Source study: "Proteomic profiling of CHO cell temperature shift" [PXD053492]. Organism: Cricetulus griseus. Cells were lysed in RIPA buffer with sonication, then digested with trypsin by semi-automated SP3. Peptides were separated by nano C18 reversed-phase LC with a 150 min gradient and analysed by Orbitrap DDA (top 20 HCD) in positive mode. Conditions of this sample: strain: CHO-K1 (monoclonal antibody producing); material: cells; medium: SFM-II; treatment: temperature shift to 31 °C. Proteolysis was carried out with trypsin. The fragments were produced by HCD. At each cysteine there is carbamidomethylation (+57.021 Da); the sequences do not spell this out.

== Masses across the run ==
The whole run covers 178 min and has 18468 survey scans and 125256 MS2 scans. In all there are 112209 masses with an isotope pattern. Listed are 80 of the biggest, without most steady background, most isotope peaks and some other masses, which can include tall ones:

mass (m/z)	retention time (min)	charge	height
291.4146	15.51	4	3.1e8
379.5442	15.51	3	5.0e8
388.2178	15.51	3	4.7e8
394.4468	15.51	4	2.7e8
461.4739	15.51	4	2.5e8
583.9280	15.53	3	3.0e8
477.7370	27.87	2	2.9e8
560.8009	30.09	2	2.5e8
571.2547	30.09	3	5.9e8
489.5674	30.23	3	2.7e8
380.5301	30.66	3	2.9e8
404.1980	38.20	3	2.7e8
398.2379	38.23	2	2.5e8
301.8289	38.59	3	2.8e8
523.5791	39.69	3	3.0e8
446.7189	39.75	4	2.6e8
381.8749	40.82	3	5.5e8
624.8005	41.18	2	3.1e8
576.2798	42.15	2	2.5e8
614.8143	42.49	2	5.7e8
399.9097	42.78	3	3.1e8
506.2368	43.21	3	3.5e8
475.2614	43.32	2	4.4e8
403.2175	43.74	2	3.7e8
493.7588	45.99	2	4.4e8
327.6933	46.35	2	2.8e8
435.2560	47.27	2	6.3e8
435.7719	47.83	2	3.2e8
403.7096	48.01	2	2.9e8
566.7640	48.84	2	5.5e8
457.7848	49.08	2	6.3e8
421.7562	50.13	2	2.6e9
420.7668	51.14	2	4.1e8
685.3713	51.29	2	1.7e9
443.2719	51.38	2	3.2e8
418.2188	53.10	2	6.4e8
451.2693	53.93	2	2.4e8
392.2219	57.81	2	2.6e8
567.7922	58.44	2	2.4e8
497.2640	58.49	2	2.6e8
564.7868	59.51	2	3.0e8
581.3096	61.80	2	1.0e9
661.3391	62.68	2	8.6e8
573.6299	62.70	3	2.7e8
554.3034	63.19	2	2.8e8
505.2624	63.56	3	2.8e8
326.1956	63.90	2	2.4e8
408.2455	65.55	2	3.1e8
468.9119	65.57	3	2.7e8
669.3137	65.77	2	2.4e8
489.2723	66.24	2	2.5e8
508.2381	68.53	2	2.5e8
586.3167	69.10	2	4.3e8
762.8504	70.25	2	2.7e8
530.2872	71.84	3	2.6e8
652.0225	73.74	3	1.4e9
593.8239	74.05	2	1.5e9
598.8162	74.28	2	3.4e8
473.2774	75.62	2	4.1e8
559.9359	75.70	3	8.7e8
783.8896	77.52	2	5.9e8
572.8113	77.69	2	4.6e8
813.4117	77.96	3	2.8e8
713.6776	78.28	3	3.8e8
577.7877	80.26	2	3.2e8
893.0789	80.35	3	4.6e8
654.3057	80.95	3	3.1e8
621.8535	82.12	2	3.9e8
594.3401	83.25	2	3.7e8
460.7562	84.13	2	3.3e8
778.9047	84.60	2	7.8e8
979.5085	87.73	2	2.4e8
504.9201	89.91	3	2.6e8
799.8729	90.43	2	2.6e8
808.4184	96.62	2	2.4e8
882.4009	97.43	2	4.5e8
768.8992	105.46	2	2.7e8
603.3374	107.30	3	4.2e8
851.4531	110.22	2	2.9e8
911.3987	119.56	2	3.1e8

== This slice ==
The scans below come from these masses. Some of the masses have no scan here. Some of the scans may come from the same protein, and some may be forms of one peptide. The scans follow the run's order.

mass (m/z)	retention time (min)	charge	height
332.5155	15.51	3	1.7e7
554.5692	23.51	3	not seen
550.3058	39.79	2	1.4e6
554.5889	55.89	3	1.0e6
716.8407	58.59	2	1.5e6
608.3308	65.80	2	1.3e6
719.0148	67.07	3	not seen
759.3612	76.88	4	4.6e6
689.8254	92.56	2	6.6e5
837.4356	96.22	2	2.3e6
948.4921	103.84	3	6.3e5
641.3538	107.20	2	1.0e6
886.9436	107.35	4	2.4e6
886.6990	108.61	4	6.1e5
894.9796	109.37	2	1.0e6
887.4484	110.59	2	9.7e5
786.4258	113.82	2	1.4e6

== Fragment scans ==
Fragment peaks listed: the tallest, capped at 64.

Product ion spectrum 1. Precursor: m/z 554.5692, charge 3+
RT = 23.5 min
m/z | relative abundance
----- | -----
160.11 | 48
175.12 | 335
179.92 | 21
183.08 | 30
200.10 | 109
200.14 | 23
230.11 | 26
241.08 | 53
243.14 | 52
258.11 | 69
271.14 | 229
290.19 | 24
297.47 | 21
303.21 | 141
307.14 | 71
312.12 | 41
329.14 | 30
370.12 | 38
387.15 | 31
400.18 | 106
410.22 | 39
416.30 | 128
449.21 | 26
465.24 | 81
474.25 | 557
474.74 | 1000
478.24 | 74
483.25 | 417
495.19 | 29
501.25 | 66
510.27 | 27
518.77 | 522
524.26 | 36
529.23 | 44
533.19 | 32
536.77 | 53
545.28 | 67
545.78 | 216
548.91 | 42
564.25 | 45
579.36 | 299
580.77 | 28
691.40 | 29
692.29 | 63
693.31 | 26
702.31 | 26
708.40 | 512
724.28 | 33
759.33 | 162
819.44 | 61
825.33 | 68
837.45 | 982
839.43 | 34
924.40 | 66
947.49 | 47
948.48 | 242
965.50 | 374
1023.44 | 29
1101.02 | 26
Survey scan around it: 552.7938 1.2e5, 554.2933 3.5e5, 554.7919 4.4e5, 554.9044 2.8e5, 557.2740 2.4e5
First choice: GSGGNEHVVTCDAACK
Est. probability: 90%
Annotation: y2+ at 307.14 | y4+ at 449.21 | p-NH3+++ at 548.91 | y5+ at 564.25 | y10++ at 580.77 | y12-H2O++ at 693.31 | y12++ at 702.31 | y6+ at 724.28 | y14++ at 759.33 | y7+ at 825.33 | y8+ at 924.40
Probable second peptide in the scan: AAQEEYIKR/2 at m/z 554.29, with y1+ at 175.12 | b3+ at 271.14 | y2+ at 303.21 | b4+ at 400.18 | y3+ at 416.30 | b5+ at 529.23 | b6+ at 692.29 | y5+ at 708.40 | y6+ at 837.45

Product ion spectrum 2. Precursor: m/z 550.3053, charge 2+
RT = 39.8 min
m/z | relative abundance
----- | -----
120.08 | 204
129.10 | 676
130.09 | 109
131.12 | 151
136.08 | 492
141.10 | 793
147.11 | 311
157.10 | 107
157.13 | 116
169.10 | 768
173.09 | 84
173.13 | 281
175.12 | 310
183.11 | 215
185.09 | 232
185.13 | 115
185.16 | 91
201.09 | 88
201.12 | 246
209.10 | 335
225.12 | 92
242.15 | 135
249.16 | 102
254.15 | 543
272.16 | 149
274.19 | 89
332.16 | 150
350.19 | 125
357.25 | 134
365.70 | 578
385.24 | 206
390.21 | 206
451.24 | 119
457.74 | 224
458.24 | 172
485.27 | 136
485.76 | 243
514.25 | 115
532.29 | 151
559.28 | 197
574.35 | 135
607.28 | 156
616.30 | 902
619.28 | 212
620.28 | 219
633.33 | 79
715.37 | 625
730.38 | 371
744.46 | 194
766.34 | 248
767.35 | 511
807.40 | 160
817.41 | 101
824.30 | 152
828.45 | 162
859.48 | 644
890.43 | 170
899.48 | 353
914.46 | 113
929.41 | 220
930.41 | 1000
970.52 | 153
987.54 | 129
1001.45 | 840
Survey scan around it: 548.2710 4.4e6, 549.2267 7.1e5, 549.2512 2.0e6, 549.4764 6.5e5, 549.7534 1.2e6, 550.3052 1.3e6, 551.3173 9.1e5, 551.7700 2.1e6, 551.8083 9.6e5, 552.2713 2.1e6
First choice: VTALVGPNGSGK
Est. probability: 99%
Annotation: y1-H2O+ at 129.10 | y1-NH3+ at 130.09 | y1+ at 147.11 | a2+ at 173.13 | b2-H2O+ at 183.11 | b2+ at 201.12 | b3-H2O+ at 254.15 | b3+ at 272.16 | a4+ at 357.25 | b4+ at 385.24 | y6+ at 559.28 | y7+ at 616.30 | y8+ at 715.37 | y9+ at 828.45 | y10+ at 899.48

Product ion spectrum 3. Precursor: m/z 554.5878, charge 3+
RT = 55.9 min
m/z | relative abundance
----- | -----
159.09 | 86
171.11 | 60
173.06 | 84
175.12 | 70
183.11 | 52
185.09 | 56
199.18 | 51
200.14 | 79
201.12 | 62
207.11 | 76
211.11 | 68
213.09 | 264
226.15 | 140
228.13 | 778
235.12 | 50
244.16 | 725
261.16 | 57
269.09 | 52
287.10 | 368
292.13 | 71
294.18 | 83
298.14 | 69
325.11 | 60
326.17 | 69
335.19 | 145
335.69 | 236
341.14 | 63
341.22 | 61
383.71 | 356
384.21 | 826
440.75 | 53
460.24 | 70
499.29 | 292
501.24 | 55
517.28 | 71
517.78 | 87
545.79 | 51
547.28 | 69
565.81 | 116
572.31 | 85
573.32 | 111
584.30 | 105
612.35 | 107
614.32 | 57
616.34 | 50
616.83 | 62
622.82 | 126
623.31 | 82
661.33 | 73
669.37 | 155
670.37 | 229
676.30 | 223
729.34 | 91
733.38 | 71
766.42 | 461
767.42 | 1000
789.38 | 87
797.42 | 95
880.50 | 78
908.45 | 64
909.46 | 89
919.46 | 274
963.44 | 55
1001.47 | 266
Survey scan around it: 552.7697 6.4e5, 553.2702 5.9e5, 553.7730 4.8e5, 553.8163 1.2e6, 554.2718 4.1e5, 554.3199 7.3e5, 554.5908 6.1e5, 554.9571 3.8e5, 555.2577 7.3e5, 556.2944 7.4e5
First choice: DGNMPDIPTHPQDPK
Est. probability: 85%
Annotation: b2+ at 173.06 | y2-H2O+ at 226.15 | y2+ at 244.16 | b3-H2O+ at 269.09 | b3+ at 287.10 | y5+ at 584.30 | y11++ at 622.82 | y8+ at 919.46

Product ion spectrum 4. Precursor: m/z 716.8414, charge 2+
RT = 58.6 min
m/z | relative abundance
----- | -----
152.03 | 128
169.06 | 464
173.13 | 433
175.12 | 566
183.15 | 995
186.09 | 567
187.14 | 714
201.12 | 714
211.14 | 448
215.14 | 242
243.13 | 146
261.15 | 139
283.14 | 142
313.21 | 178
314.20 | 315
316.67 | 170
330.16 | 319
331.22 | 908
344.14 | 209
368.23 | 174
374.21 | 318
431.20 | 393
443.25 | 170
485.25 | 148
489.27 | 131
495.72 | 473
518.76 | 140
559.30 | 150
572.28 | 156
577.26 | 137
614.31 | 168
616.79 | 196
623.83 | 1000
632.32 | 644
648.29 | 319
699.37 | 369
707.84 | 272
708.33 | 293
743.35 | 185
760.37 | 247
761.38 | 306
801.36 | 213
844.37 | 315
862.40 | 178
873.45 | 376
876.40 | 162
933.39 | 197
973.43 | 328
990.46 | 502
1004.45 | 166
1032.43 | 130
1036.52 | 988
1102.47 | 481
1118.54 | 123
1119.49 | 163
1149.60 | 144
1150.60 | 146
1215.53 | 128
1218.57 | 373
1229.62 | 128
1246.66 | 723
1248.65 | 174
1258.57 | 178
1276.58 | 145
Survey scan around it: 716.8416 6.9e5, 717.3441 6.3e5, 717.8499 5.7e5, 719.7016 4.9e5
First choice: SLIEEGGDWDRR
Est. probability: 99%
Annotation: a2+ at 173.13 | y1+ at 175.12 | b2+ at 201.12 | y2-H2O+ at 313.21 | b3+ at 314.20 | y2+ at 331.22 | y7++ at 431.20 | b4+ at 443.25 | y8++ at 495.72 | y4-H2O+ at 614.31 | y10++ at 616.79 | y4+ at 632.32 | p-H2O++ at 707.84 | p-NH3++ at 708.33 | b8+ at 801.36 | y7-NH3+ at 844.37 | y8-NH3+ at 973.43 | b10+ at 1102.47 | y9+ at 1119.49 | y10-NH3+ at 1215.53 | b11+ at 1258.57
Probable second peptide in the scan: GQPIYIQFSNHK/2 at m/z 716.37, with b2+ at 186.09 | b3+ at 283.14 | y4+ at 485.25 | y6+ at 760.37 | y7+ at 873.45 | y8+ at 1036.52 | y9+ at 1149.60 | y10+ at 1246.66

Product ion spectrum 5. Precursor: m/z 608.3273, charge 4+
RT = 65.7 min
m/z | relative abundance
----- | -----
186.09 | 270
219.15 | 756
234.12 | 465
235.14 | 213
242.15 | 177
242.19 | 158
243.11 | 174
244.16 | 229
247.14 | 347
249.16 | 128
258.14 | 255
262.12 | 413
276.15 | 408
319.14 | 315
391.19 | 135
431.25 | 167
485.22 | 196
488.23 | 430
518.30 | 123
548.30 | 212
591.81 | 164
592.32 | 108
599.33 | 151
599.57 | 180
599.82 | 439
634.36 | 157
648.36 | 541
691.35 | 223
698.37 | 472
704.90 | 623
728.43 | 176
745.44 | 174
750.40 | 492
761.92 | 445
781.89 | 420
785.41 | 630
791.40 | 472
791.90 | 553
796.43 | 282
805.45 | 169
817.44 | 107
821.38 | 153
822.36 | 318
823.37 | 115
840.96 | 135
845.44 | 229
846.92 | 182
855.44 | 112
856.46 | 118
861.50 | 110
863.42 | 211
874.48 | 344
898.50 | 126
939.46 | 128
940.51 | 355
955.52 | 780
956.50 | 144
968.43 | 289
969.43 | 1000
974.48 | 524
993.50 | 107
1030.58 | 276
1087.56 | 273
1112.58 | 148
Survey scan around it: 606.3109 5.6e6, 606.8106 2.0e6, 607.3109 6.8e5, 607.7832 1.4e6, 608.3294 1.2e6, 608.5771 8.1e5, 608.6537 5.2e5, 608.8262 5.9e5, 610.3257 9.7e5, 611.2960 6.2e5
First choice: RPVQLSDRETLLNSATTSLNSK
Est. probability: 90%
Annotation: y5+ at 548.30 | b11++ at 648.36 | b12++ at 704.90 | y7+ at 750.40 | b13++ at 761.92 | b7+ at 796.43 | b15++ at 840.96

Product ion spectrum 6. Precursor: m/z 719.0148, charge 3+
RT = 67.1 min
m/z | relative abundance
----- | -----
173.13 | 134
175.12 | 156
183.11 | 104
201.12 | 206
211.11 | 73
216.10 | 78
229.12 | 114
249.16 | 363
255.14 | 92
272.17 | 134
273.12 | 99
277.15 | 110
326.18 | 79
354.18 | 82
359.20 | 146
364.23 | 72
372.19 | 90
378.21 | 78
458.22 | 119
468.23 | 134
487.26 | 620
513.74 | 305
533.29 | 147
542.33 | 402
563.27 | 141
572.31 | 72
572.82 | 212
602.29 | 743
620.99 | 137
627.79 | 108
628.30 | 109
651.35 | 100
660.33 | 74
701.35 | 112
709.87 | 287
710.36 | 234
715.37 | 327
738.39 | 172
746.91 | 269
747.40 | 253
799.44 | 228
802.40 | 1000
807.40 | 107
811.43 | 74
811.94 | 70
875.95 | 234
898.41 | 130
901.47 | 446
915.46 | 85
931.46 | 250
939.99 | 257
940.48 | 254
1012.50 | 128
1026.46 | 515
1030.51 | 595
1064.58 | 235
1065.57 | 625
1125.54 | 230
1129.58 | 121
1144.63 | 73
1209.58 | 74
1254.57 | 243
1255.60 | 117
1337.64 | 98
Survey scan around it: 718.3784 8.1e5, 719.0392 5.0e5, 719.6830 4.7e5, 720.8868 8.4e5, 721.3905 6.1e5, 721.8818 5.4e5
First choice: LLHTADSCQVEVSLDGASPR
Est. probability: 99%
Annotation: internal SL-CO at 173.13 | y1+ at 175.12 | internal SL-H2O at 183.11 | internal SL at 201.12 | internal VE-H2O at 211.11 | internal GAS at 216.10 | internal VE at 229.12 | y2-NH3+ at 255.14 | y2+ at 272.17 | b6++ at 326.18 | y3+ at 359.20 | b3+ at 364.23 | y5+ at 487.26 | b9++ at 513.74 | b10++ at 563.27 | y6+ at 602.29 | b11++ at 627.79 | b11++ isotope at 628.30 | b6+ at 651.35 | y7+ at 715.37 | b7+ at 738.39 | y8+ at 802.40 | b8+ at 898.41 | y9+ at 901.47 | y10-H2O+ at 1012.50 | b9+ at 1026.46 | y10+ at 1030.51 | b10+ at 1125.54 | y11+ at 1129.58 | b11+ at 1254.57

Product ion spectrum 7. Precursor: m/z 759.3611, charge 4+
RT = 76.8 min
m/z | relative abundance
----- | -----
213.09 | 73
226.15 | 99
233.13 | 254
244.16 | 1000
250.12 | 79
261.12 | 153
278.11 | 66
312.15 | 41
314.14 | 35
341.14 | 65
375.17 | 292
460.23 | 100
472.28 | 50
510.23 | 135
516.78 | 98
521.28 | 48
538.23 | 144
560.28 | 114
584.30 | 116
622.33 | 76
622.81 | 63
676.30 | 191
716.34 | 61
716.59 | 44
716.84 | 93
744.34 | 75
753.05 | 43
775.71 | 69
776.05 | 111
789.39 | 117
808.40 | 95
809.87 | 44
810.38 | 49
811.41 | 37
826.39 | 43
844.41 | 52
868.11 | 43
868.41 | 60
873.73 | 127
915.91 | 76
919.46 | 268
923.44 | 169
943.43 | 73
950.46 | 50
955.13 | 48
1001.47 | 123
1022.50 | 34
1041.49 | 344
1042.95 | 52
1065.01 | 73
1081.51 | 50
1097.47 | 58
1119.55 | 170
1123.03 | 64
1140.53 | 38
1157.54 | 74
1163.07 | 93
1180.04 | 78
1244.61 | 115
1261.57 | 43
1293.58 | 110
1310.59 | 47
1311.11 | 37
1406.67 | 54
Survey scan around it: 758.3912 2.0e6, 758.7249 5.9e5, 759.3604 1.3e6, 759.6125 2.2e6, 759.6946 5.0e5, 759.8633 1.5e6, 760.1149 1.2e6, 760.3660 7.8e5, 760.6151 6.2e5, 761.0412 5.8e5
Against scan 3, this peptide measures about 1372.67 Da heavier. The peaks in common include scan 3's y2+, y5+, y8+ and y11++.
First choice: ATPYNYPVPVRDDGNMPDIPTHPQDPK
Est. probability: 90%
Annotation: y2-H2O+ at 226.15 | y2+ at 244.16 | internal PQD at 341.14 | internal PYN at 375.17 | y8++ at 460.23 | y9++ at 516.78 | internal PYNY at 538.23 | y5+ at 584.30 | y11++ at 622.81 | internal PTHPQD at 676.30 | y25++++ at 716.34 | y25++++ isotope at 716.59 | y25++++ 2nd isotope at 716.84 | y21+++ at 775.71 | y21+++ isotope at 776.05 | y8+ at 919.46 | y19++ at 1065.01 | b21++ at 1157.54 | y21++ at 1163.07 | y11+ at 1244.61

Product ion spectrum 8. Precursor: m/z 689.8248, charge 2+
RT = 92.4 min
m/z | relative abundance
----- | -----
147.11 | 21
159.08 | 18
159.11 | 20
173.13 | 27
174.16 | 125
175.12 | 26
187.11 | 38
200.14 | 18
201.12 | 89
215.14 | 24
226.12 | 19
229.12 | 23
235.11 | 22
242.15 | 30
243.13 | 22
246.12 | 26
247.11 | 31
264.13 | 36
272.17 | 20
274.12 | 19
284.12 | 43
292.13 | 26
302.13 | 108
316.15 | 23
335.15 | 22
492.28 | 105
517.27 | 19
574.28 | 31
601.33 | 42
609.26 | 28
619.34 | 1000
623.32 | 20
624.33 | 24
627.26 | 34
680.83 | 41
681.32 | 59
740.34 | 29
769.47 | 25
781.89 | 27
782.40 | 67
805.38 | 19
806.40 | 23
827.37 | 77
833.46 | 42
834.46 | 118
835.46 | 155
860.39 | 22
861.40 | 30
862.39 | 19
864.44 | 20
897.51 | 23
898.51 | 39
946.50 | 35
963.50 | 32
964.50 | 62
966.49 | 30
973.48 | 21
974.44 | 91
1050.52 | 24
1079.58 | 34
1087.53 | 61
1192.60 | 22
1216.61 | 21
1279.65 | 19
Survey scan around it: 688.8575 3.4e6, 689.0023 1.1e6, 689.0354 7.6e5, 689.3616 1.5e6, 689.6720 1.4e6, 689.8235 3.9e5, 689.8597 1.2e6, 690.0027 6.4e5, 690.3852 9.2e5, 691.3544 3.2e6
First choice: QYLFSLYECR
Est. probability: 90%
Annotation: y1+ at 175.12 | a2+ at 264.13 | b2-H2O+ at 274.12 | b2+ at 292.13 | y2+ at 335.15 | y4+ at 627.26 | p-H2O++ at 680.83 | p-NH3++ at 681.32 | y5+ at 740.34 | y6+ at 827.37 | y7+ at 974.44 | y8+ at 1087.53
Probable second peptide in the scan: VSDIEPIMPFTK/2 at m/z 688.86, with y1+ at 147.11 | b2+ at 187.11 | b3+ at 302.13 | y4+ at 492.28 | y5+ at 623.32 | y7+ at 833.46

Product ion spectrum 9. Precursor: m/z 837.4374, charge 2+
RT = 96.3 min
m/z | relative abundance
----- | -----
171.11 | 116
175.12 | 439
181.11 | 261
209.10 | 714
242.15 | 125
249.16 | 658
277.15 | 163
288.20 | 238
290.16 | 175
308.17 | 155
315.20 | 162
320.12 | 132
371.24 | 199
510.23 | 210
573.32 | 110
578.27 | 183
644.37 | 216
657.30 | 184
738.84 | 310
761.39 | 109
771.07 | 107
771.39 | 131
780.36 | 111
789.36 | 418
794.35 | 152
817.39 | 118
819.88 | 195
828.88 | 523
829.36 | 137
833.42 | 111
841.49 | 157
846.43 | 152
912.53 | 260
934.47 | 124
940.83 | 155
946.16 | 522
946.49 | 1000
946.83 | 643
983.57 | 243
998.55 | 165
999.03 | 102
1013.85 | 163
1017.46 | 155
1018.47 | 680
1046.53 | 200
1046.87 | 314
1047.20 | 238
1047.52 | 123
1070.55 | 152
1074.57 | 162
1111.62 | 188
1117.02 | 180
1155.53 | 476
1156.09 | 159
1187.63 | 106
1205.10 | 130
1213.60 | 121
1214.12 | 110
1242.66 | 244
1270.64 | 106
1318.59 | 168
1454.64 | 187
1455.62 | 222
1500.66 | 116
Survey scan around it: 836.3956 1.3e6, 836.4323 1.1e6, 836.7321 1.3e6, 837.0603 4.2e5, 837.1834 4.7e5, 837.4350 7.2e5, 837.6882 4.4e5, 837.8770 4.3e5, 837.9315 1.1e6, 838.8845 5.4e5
First choice: STQVAIEALSAMPTVR
Est. probability: 55%
Lower-ranked matches: KRADTVGLACEAINR, 5%
More than one sequence is compatible with the scan.
Annotation (best match): y1+ at 175.12 | y7+ at 761.39 | y10+ at 1074.57 | y11+ at 1187.63
Probable second peptide in the scan: FDGIMQAAQAASIPVR/2 at m/z 837.93, with b3+ at 320.12 | y3+ at 371.24 | y8+ at 841.49 | y9+ at 912.53 | y10+ at 983.57 | y11+ at 1111.62 | y12+ at 1242.66

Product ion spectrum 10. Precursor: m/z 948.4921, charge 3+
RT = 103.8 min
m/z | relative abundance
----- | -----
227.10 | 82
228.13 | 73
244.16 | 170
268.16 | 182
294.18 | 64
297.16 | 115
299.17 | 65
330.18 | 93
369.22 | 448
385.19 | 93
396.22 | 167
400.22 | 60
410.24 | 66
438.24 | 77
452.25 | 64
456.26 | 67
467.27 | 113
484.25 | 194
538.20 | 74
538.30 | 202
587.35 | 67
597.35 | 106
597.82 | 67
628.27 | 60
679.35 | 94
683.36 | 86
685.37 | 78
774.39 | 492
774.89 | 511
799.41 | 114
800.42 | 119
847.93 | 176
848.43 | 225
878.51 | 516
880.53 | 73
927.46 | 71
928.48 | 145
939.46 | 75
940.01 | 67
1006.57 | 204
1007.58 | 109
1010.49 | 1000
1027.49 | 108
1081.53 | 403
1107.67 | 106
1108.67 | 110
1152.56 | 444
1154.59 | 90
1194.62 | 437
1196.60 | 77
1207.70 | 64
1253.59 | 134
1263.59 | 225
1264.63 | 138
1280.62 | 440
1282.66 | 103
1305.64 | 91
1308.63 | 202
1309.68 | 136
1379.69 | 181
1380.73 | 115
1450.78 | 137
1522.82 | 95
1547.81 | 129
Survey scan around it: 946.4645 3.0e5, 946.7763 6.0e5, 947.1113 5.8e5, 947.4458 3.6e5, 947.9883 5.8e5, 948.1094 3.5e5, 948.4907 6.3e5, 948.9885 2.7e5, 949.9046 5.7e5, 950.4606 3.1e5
First choice: ALSQPEAGSGEPEPLTASLQPEALVPPR selected as M+2
Est. probability: 60%
Annotation: a3+ at 244.16 | y3+ at 369.22 | b4+ at 400.22 | b7-H2O+ at 679.35 | y8+ at 878.51 | y9+ at 1006.57

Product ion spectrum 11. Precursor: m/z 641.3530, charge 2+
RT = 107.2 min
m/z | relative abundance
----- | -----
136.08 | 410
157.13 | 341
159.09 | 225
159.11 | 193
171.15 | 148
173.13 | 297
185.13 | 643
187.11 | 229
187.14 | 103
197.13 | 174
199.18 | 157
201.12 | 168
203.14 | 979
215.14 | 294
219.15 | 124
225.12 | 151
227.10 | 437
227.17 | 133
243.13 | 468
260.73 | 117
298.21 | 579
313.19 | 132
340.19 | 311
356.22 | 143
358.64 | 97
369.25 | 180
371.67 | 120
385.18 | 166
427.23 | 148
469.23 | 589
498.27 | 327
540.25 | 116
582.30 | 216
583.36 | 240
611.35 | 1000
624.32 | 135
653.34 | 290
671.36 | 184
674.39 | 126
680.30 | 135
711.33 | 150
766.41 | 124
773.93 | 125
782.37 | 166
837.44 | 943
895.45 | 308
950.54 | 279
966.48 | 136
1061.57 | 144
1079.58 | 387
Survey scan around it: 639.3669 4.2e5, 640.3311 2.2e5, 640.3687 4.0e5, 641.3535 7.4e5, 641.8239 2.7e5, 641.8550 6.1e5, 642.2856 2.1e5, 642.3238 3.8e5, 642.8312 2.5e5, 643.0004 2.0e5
First choice: ALIAGGGAPEIELA
Est. probability: 99%
Annotation: a2+ at 157.13 | b2+ at 185.13 | internal LI-CO at 199.18 | y2+ at 203.14 | internal EI-CO at 215.14 | internal EI-H2O at 225.12 | internal PE at 227.10 | internal LI at 227.17 | internal EI at 243.13 | b3+ at 298.21 | internal PEI at 340.19 | b4+ at 369.25 | internal PEIE at 469.23 | b8+ at 611.35 | y6+ at 671.36 | b10+ at 837.44 | y10-H2O+ at 895.45 | b11+ at 950.54 | y11-H2O+ at 966.48 | b12-H2O+ at 1061.57 | b12+ at 1079.58

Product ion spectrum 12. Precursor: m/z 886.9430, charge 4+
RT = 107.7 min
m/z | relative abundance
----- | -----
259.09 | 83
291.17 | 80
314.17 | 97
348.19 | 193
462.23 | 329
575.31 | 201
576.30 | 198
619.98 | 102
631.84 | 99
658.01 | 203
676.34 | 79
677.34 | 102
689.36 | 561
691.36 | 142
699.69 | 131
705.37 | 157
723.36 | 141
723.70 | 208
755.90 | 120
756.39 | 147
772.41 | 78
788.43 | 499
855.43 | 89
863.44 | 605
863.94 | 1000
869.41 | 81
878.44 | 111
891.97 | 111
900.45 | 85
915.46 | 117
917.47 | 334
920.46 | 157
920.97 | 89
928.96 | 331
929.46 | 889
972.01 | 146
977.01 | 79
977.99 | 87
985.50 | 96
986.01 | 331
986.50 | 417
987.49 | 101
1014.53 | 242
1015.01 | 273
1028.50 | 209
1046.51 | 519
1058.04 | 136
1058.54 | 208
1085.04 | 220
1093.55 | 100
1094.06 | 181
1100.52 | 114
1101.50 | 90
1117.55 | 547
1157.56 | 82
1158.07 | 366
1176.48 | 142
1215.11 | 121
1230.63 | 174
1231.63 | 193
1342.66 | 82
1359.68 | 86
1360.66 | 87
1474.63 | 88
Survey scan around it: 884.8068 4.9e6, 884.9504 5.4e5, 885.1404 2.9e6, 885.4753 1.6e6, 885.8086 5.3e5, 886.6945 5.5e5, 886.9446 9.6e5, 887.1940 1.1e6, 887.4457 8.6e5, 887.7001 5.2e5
First choice: TIGTKPVAHIDQ[+0.9840]FTTDMLGSAELAEEVNLNGSGK
Est. probability: 80%
Annotation: internal EE at 259.09 | y3+ at 291.17 | internal AEL at 314.17 | y4+ at 348.19 | y5+ at 462.23 | y6+ at 575.31 | b16+++ at 576.30 | b17+++ at 619.98 | b12++ at 631.84 | y7+ at 689.36 | b13++ at 705.37 | b14++ at 755.90 | y8+ at 788.43 | b16-NH3++ at 855.43 | b16++ at 863.94 | y9-NH3+ at 900.45 | y9+ at 917.47 | b17-H2O++ at 920.46 | b17++ at 929.46 | b18-H2O++ at 977.01 | b18++ at 986.01 | b29+++ at 1028.50 | y10+ at 1046.51 | b20++ at 1058.04 | b20++ isotope at 1058.54 | b21-NH3++ at 1085.04 | b21++ at 1093.55 | b21++ isotope at 1094.06 | y11-NH3+ at 1100.52 | y11+ at 1117.55 | b22++ at 1158.07 | y12+ at 1230.63 | y12+ isotope at 1231.63 | y13-NH3+ at 1342.66 | y13+ at 1359.68

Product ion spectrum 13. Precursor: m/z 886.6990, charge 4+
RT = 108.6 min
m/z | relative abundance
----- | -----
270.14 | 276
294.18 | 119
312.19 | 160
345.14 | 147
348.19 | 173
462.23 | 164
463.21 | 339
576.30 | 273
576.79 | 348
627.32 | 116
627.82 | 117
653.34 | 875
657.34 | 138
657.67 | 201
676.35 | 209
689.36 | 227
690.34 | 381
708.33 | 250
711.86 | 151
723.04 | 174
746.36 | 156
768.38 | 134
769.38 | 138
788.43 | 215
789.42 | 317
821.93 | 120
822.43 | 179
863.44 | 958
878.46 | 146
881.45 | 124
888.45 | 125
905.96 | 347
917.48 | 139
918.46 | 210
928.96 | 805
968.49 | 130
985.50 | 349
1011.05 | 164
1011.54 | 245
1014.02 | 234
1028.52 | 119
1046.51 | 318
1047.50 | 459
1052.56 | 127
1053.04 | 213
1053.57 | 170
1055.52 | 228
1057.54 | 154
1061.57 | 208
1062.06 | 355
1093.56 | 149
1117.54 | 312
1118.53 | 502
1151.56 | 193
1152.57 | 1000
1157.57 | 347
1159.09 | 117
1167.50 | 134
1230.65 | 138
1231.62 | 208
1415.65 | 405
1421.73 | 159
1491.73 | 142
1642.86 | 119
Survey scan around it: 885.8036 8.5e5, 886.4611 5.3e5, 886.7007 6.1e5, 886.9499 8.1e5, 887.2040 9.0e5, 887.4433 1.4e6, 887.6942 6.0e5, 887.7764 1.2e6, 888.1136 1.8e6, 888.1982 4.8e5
First choice: TIGTKPVAHIDQFTTDMLGSAELAEEVNLNGSGK
Est. probability: 90%
Annotation: y4+ at 348.19 | y5+ at 462.23 | b18+++ at 657.34 | b18+++ isotope at 657.67 | b19+++ at 676.35 | y7+ at 689.36 | y8+ at 788.43 | b16++ at 863.44 | y9+ at 917.48 | b17++ at 928.96 | b18++ at 985.50 | b19++ at 1014.02 | y10-H2O+ at 1028.52 | y10+ at 1046.51 | b20++ at 1057.54 | y11+ at 1117.54 | b22++ at 1157.57 | y12+ at 1230.65 | y27-NH3++ at 1415.65
Probable second peptide in the scan: ESQLAHIKDEPPPLSPAPLTPATPSSLDPFFSR/4 at m/z 886.46, with b3+ at 345.14 | y5+ at 653.34 | y7+ at 881.45 | y9+ at 1055.52 | y10+ at 1152.57

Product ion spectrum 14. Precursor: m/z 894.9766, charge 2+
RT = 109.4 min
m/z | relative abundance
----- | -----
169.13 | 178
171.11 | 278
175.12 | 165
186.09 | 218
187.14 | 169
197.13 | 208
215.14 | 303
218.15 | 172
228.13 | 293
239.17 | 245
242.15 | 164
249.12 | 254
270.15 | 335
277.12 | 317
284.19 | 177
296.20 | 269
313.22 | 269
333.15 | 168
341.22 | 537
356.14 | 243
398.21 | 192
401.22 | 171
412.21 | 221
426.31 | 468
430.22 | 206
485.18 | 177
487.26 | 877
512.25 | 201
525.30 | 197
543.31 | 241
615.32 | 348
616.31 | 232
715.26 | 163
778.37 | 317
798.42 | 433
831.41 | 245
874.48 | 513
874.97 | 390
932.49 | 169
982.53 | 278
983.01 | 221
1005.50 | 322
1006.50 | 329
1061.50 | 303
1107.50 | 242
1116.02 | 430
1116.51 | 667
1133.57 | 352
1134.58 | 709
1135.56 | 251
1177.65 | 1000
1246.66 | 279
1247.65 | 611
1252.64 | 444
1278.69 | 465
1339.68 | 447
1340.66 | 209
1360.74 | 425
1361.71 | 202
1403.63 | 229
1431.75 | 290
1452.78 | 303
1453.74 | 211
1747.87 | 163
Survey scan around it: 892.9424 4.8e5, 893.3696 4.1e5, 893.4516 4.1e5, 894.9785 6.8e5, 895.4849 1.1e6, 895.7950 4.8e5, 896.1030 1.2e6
First choice: STVAALLQNLYQPTGGR
Est. probability: 99%
Annotation: y1+ at 175.12 | b3-H2O+ at 270.15 | b5-H2O+ at 412.21 | b5+ at 430.22 | y5+ at 487.26 | b6-H2O+ at 525.30 | b6+ at 543.31 | y6+ at 615.32 | y7+ at 778.37 | y9+ at 1005.50 | y9+ isotope at 1006.50 | y10+ at 1133.57 | y11+ at 1246.66
Probable second peptide in the scan: GLLGLPEEETELDNLTEFNTAHNK/3 at m/z 895.44, with b2+ at 171.11 | b3+ at 284.19 | b4+ at 341.22 | y3+ at 398.21 | y7+ at 831.41 | y9+ at 1061.50

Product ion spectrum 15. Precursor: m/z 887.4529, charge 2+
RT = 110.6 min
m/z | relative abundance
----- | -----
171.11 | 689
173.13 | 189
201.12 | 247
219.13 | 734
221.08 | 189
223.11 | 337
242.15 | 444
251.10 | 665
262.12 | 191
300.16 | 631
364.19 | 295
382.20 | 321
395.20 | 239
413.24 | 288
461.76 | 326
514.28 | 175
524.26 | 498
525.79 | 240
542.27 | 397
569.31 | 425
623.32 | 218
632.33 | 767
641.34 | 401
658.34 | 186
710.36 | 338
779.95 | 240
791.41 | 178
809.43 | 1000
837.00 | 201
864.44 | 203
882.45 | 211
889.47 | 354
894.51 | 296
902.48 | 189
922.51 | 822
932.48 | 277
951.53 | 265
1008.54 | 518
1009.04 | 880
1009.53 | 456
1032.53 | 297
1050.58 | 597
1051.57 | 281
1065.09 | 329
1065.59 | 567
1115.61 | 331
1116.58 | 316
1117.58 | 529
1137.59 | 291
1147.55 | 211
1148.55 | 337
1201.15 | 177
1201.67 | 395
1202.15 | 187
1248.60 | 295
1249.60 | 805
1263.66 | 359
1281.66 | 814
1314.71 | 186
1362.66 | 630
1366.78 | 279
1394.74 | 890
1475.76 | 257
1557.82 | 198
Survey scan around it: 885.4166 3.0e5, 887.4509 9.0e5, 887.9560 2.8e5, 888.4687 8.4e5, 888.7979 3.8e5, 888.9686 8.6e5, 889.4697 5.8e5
First choice: GLEILTDMSRPVQLSD
Est. probability: 85%
Annotation: b2+ at 171.11 | y2+ at 221.08 | b3+ at 300.16 | b4+ at 413.24 | y6+ at 658.34 | y9+ at 1032.53 | b10+ at 1116.58 | y10+ at 1147.55 | y11+ at 1248.60

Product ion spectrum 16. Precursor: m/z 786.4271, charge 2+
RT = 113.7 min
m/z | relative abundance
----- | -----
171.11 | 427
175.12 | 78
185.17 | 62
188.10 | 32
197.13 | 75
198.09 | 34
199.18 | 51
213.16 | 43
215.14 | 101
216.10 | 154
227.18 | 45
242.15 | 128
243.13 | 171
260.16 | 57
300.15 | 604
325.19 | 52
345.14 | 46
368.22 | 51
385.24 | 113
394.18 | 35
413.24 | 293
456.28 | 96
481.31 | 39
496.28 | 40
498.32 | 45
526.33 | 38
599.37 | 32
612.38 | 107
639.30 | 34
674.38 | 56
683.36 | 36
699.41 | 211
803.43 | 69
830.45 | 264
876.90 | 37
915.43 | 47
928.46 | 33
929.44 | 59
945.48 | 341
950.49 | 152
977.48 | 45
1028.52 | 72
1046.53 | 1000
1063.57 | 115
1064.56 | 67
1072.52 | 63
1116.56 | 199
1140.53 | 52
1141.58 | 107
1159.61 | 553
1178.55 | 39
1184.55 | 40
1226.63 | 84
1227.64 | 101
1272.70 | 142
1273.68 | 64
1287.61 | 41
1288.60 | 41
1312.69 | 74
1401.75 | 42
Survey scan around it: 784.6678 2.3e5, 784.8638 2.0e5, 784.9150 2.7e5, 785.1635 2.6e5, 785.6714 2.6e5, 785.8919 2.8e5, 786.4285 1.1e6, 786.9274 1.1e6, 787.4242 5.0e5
Relative to scan 15, this peptide measures about 202.05 Da lighter. Shared peaks include scan 15's b2+, b3+, b4+ and b10+. Shifted by that mass: that scan's y6+ to 456.28 (y4+ here), y11+ to 1046.53 (y9+ here).
First choice: GLEILTDMSRPVQL
Est. probability: 99%
Annotation: b2+ at 171.11 | internal PV at 197.13 | internal IL-CO at 199.18 | internal LT at 215.14 | internal IL at 227.18 | y2-H2O+ at 242.15 | y2-NH3+ at 243.13 | y2+ at 260.16 | b3+ at 300.15 | internal PVQ at 325.19 | a4+ at 385.24 | b4+ at 413.24 | y4+ at 456.28 | a5+ at 498.32 | b5+ at 526.33 | y5+ at 612.38 | y6+ at 699.41 | y7+ at 830.45 | y8-NH3+ at 928.46 | y8+ at 945.48 | y9-H2O+ at 1028.52 | y9+ at 1046.53 | b10+ at 1116.56 | y10+ at 1159.61 | y11+ at 1272.70 | b12+ at 1312.69 | y12+ at 1401.75

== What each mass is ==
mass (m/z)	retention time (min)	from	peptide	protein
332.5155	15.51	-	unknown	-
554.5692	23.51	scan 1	GSGGNEHVVTCDAACK	Tmem214
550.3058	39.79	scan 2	VTALVGPNGSGK	Tap2
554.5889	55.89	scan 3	DGNMPDIPTHPQDPK	NADH dehydrogenase [ubiquinone] 1 alpha subcomplex subunit 3 (G3I345)
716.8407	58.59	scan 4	SLIEEGGDWDRR	Psmd6
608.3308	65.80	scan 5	RPVQLSDRETLLNSATTSLNSK	Cct4
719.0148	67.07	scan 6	LLHTADSCQVEVSLDGASPR	Glmp
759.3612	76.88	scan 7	ATPYNYPVPVRDDGNMPDIPTHPQDPK	NADH dehydrogenase [ubiquinone] 1 alpha subcomplex subunit 3 (G3I345)
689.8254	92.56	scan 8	QYLFSLYECR	Psmd6
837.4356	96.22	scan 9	STQVAIEALSAMPTVR (uncertain)	Tap2, if the peptide is right
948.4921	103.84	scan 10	ALSQPEAGSGEPEPLTASLQPEALVPPR selected as M+2 (uncertain)	Amfr, if the peptide is right
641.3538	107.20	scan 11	ALIAGGGAPEIELA	Cct4
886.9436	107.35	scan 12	TIGTKPVAHIDQ[+0.9840]FTTDMLGSAELAEEVNLNGSGK (uncertain)	Cct4, if the peptide is right
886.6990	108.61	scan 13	TIGTKPVAHIDQFTTDMLGSAELAEEVNLNGSGK	Cct4
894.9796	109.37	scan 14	STVAALLQNLYQPTGGR	Tap2
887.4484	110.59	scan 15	GLEILTDMSRPVQLSD	Cct4
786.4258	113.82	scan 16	GLEILTDMSRPVQL	Cct4

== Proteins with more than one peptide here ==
- Scans 2 and 14: 2 peptides of Antigen peptide transporter 1 (Tap2, G3HQS9). These scans cover residues 509-537 of its 725 residues. Scan 9 may belong here too.
- Scans 3 and 7: 2 peptides of NADH dehydrogenase [ubiquinone] 1 alpha subcomplex subunit 3 (I79_017845, G3I345). These scans cover residues 15-41 of its 51 residues.
- Scans 4 and 8: 2 peptides of 26S proteasome non-ATPase regulatory subunit 6 (Psmd6, G3HIS0). These scans cover residues 166-177 and 258-267 of its 389 residues.
- Scans 5, 11, 13, 15 and 16: 5 peptides of T-complex protein 1 subunit delta (Cct4, A0A8C2MDL6). These scans cover residues 144-174, 339-372 and 420-433 of its 539 residues. Scan 12 may belong here too.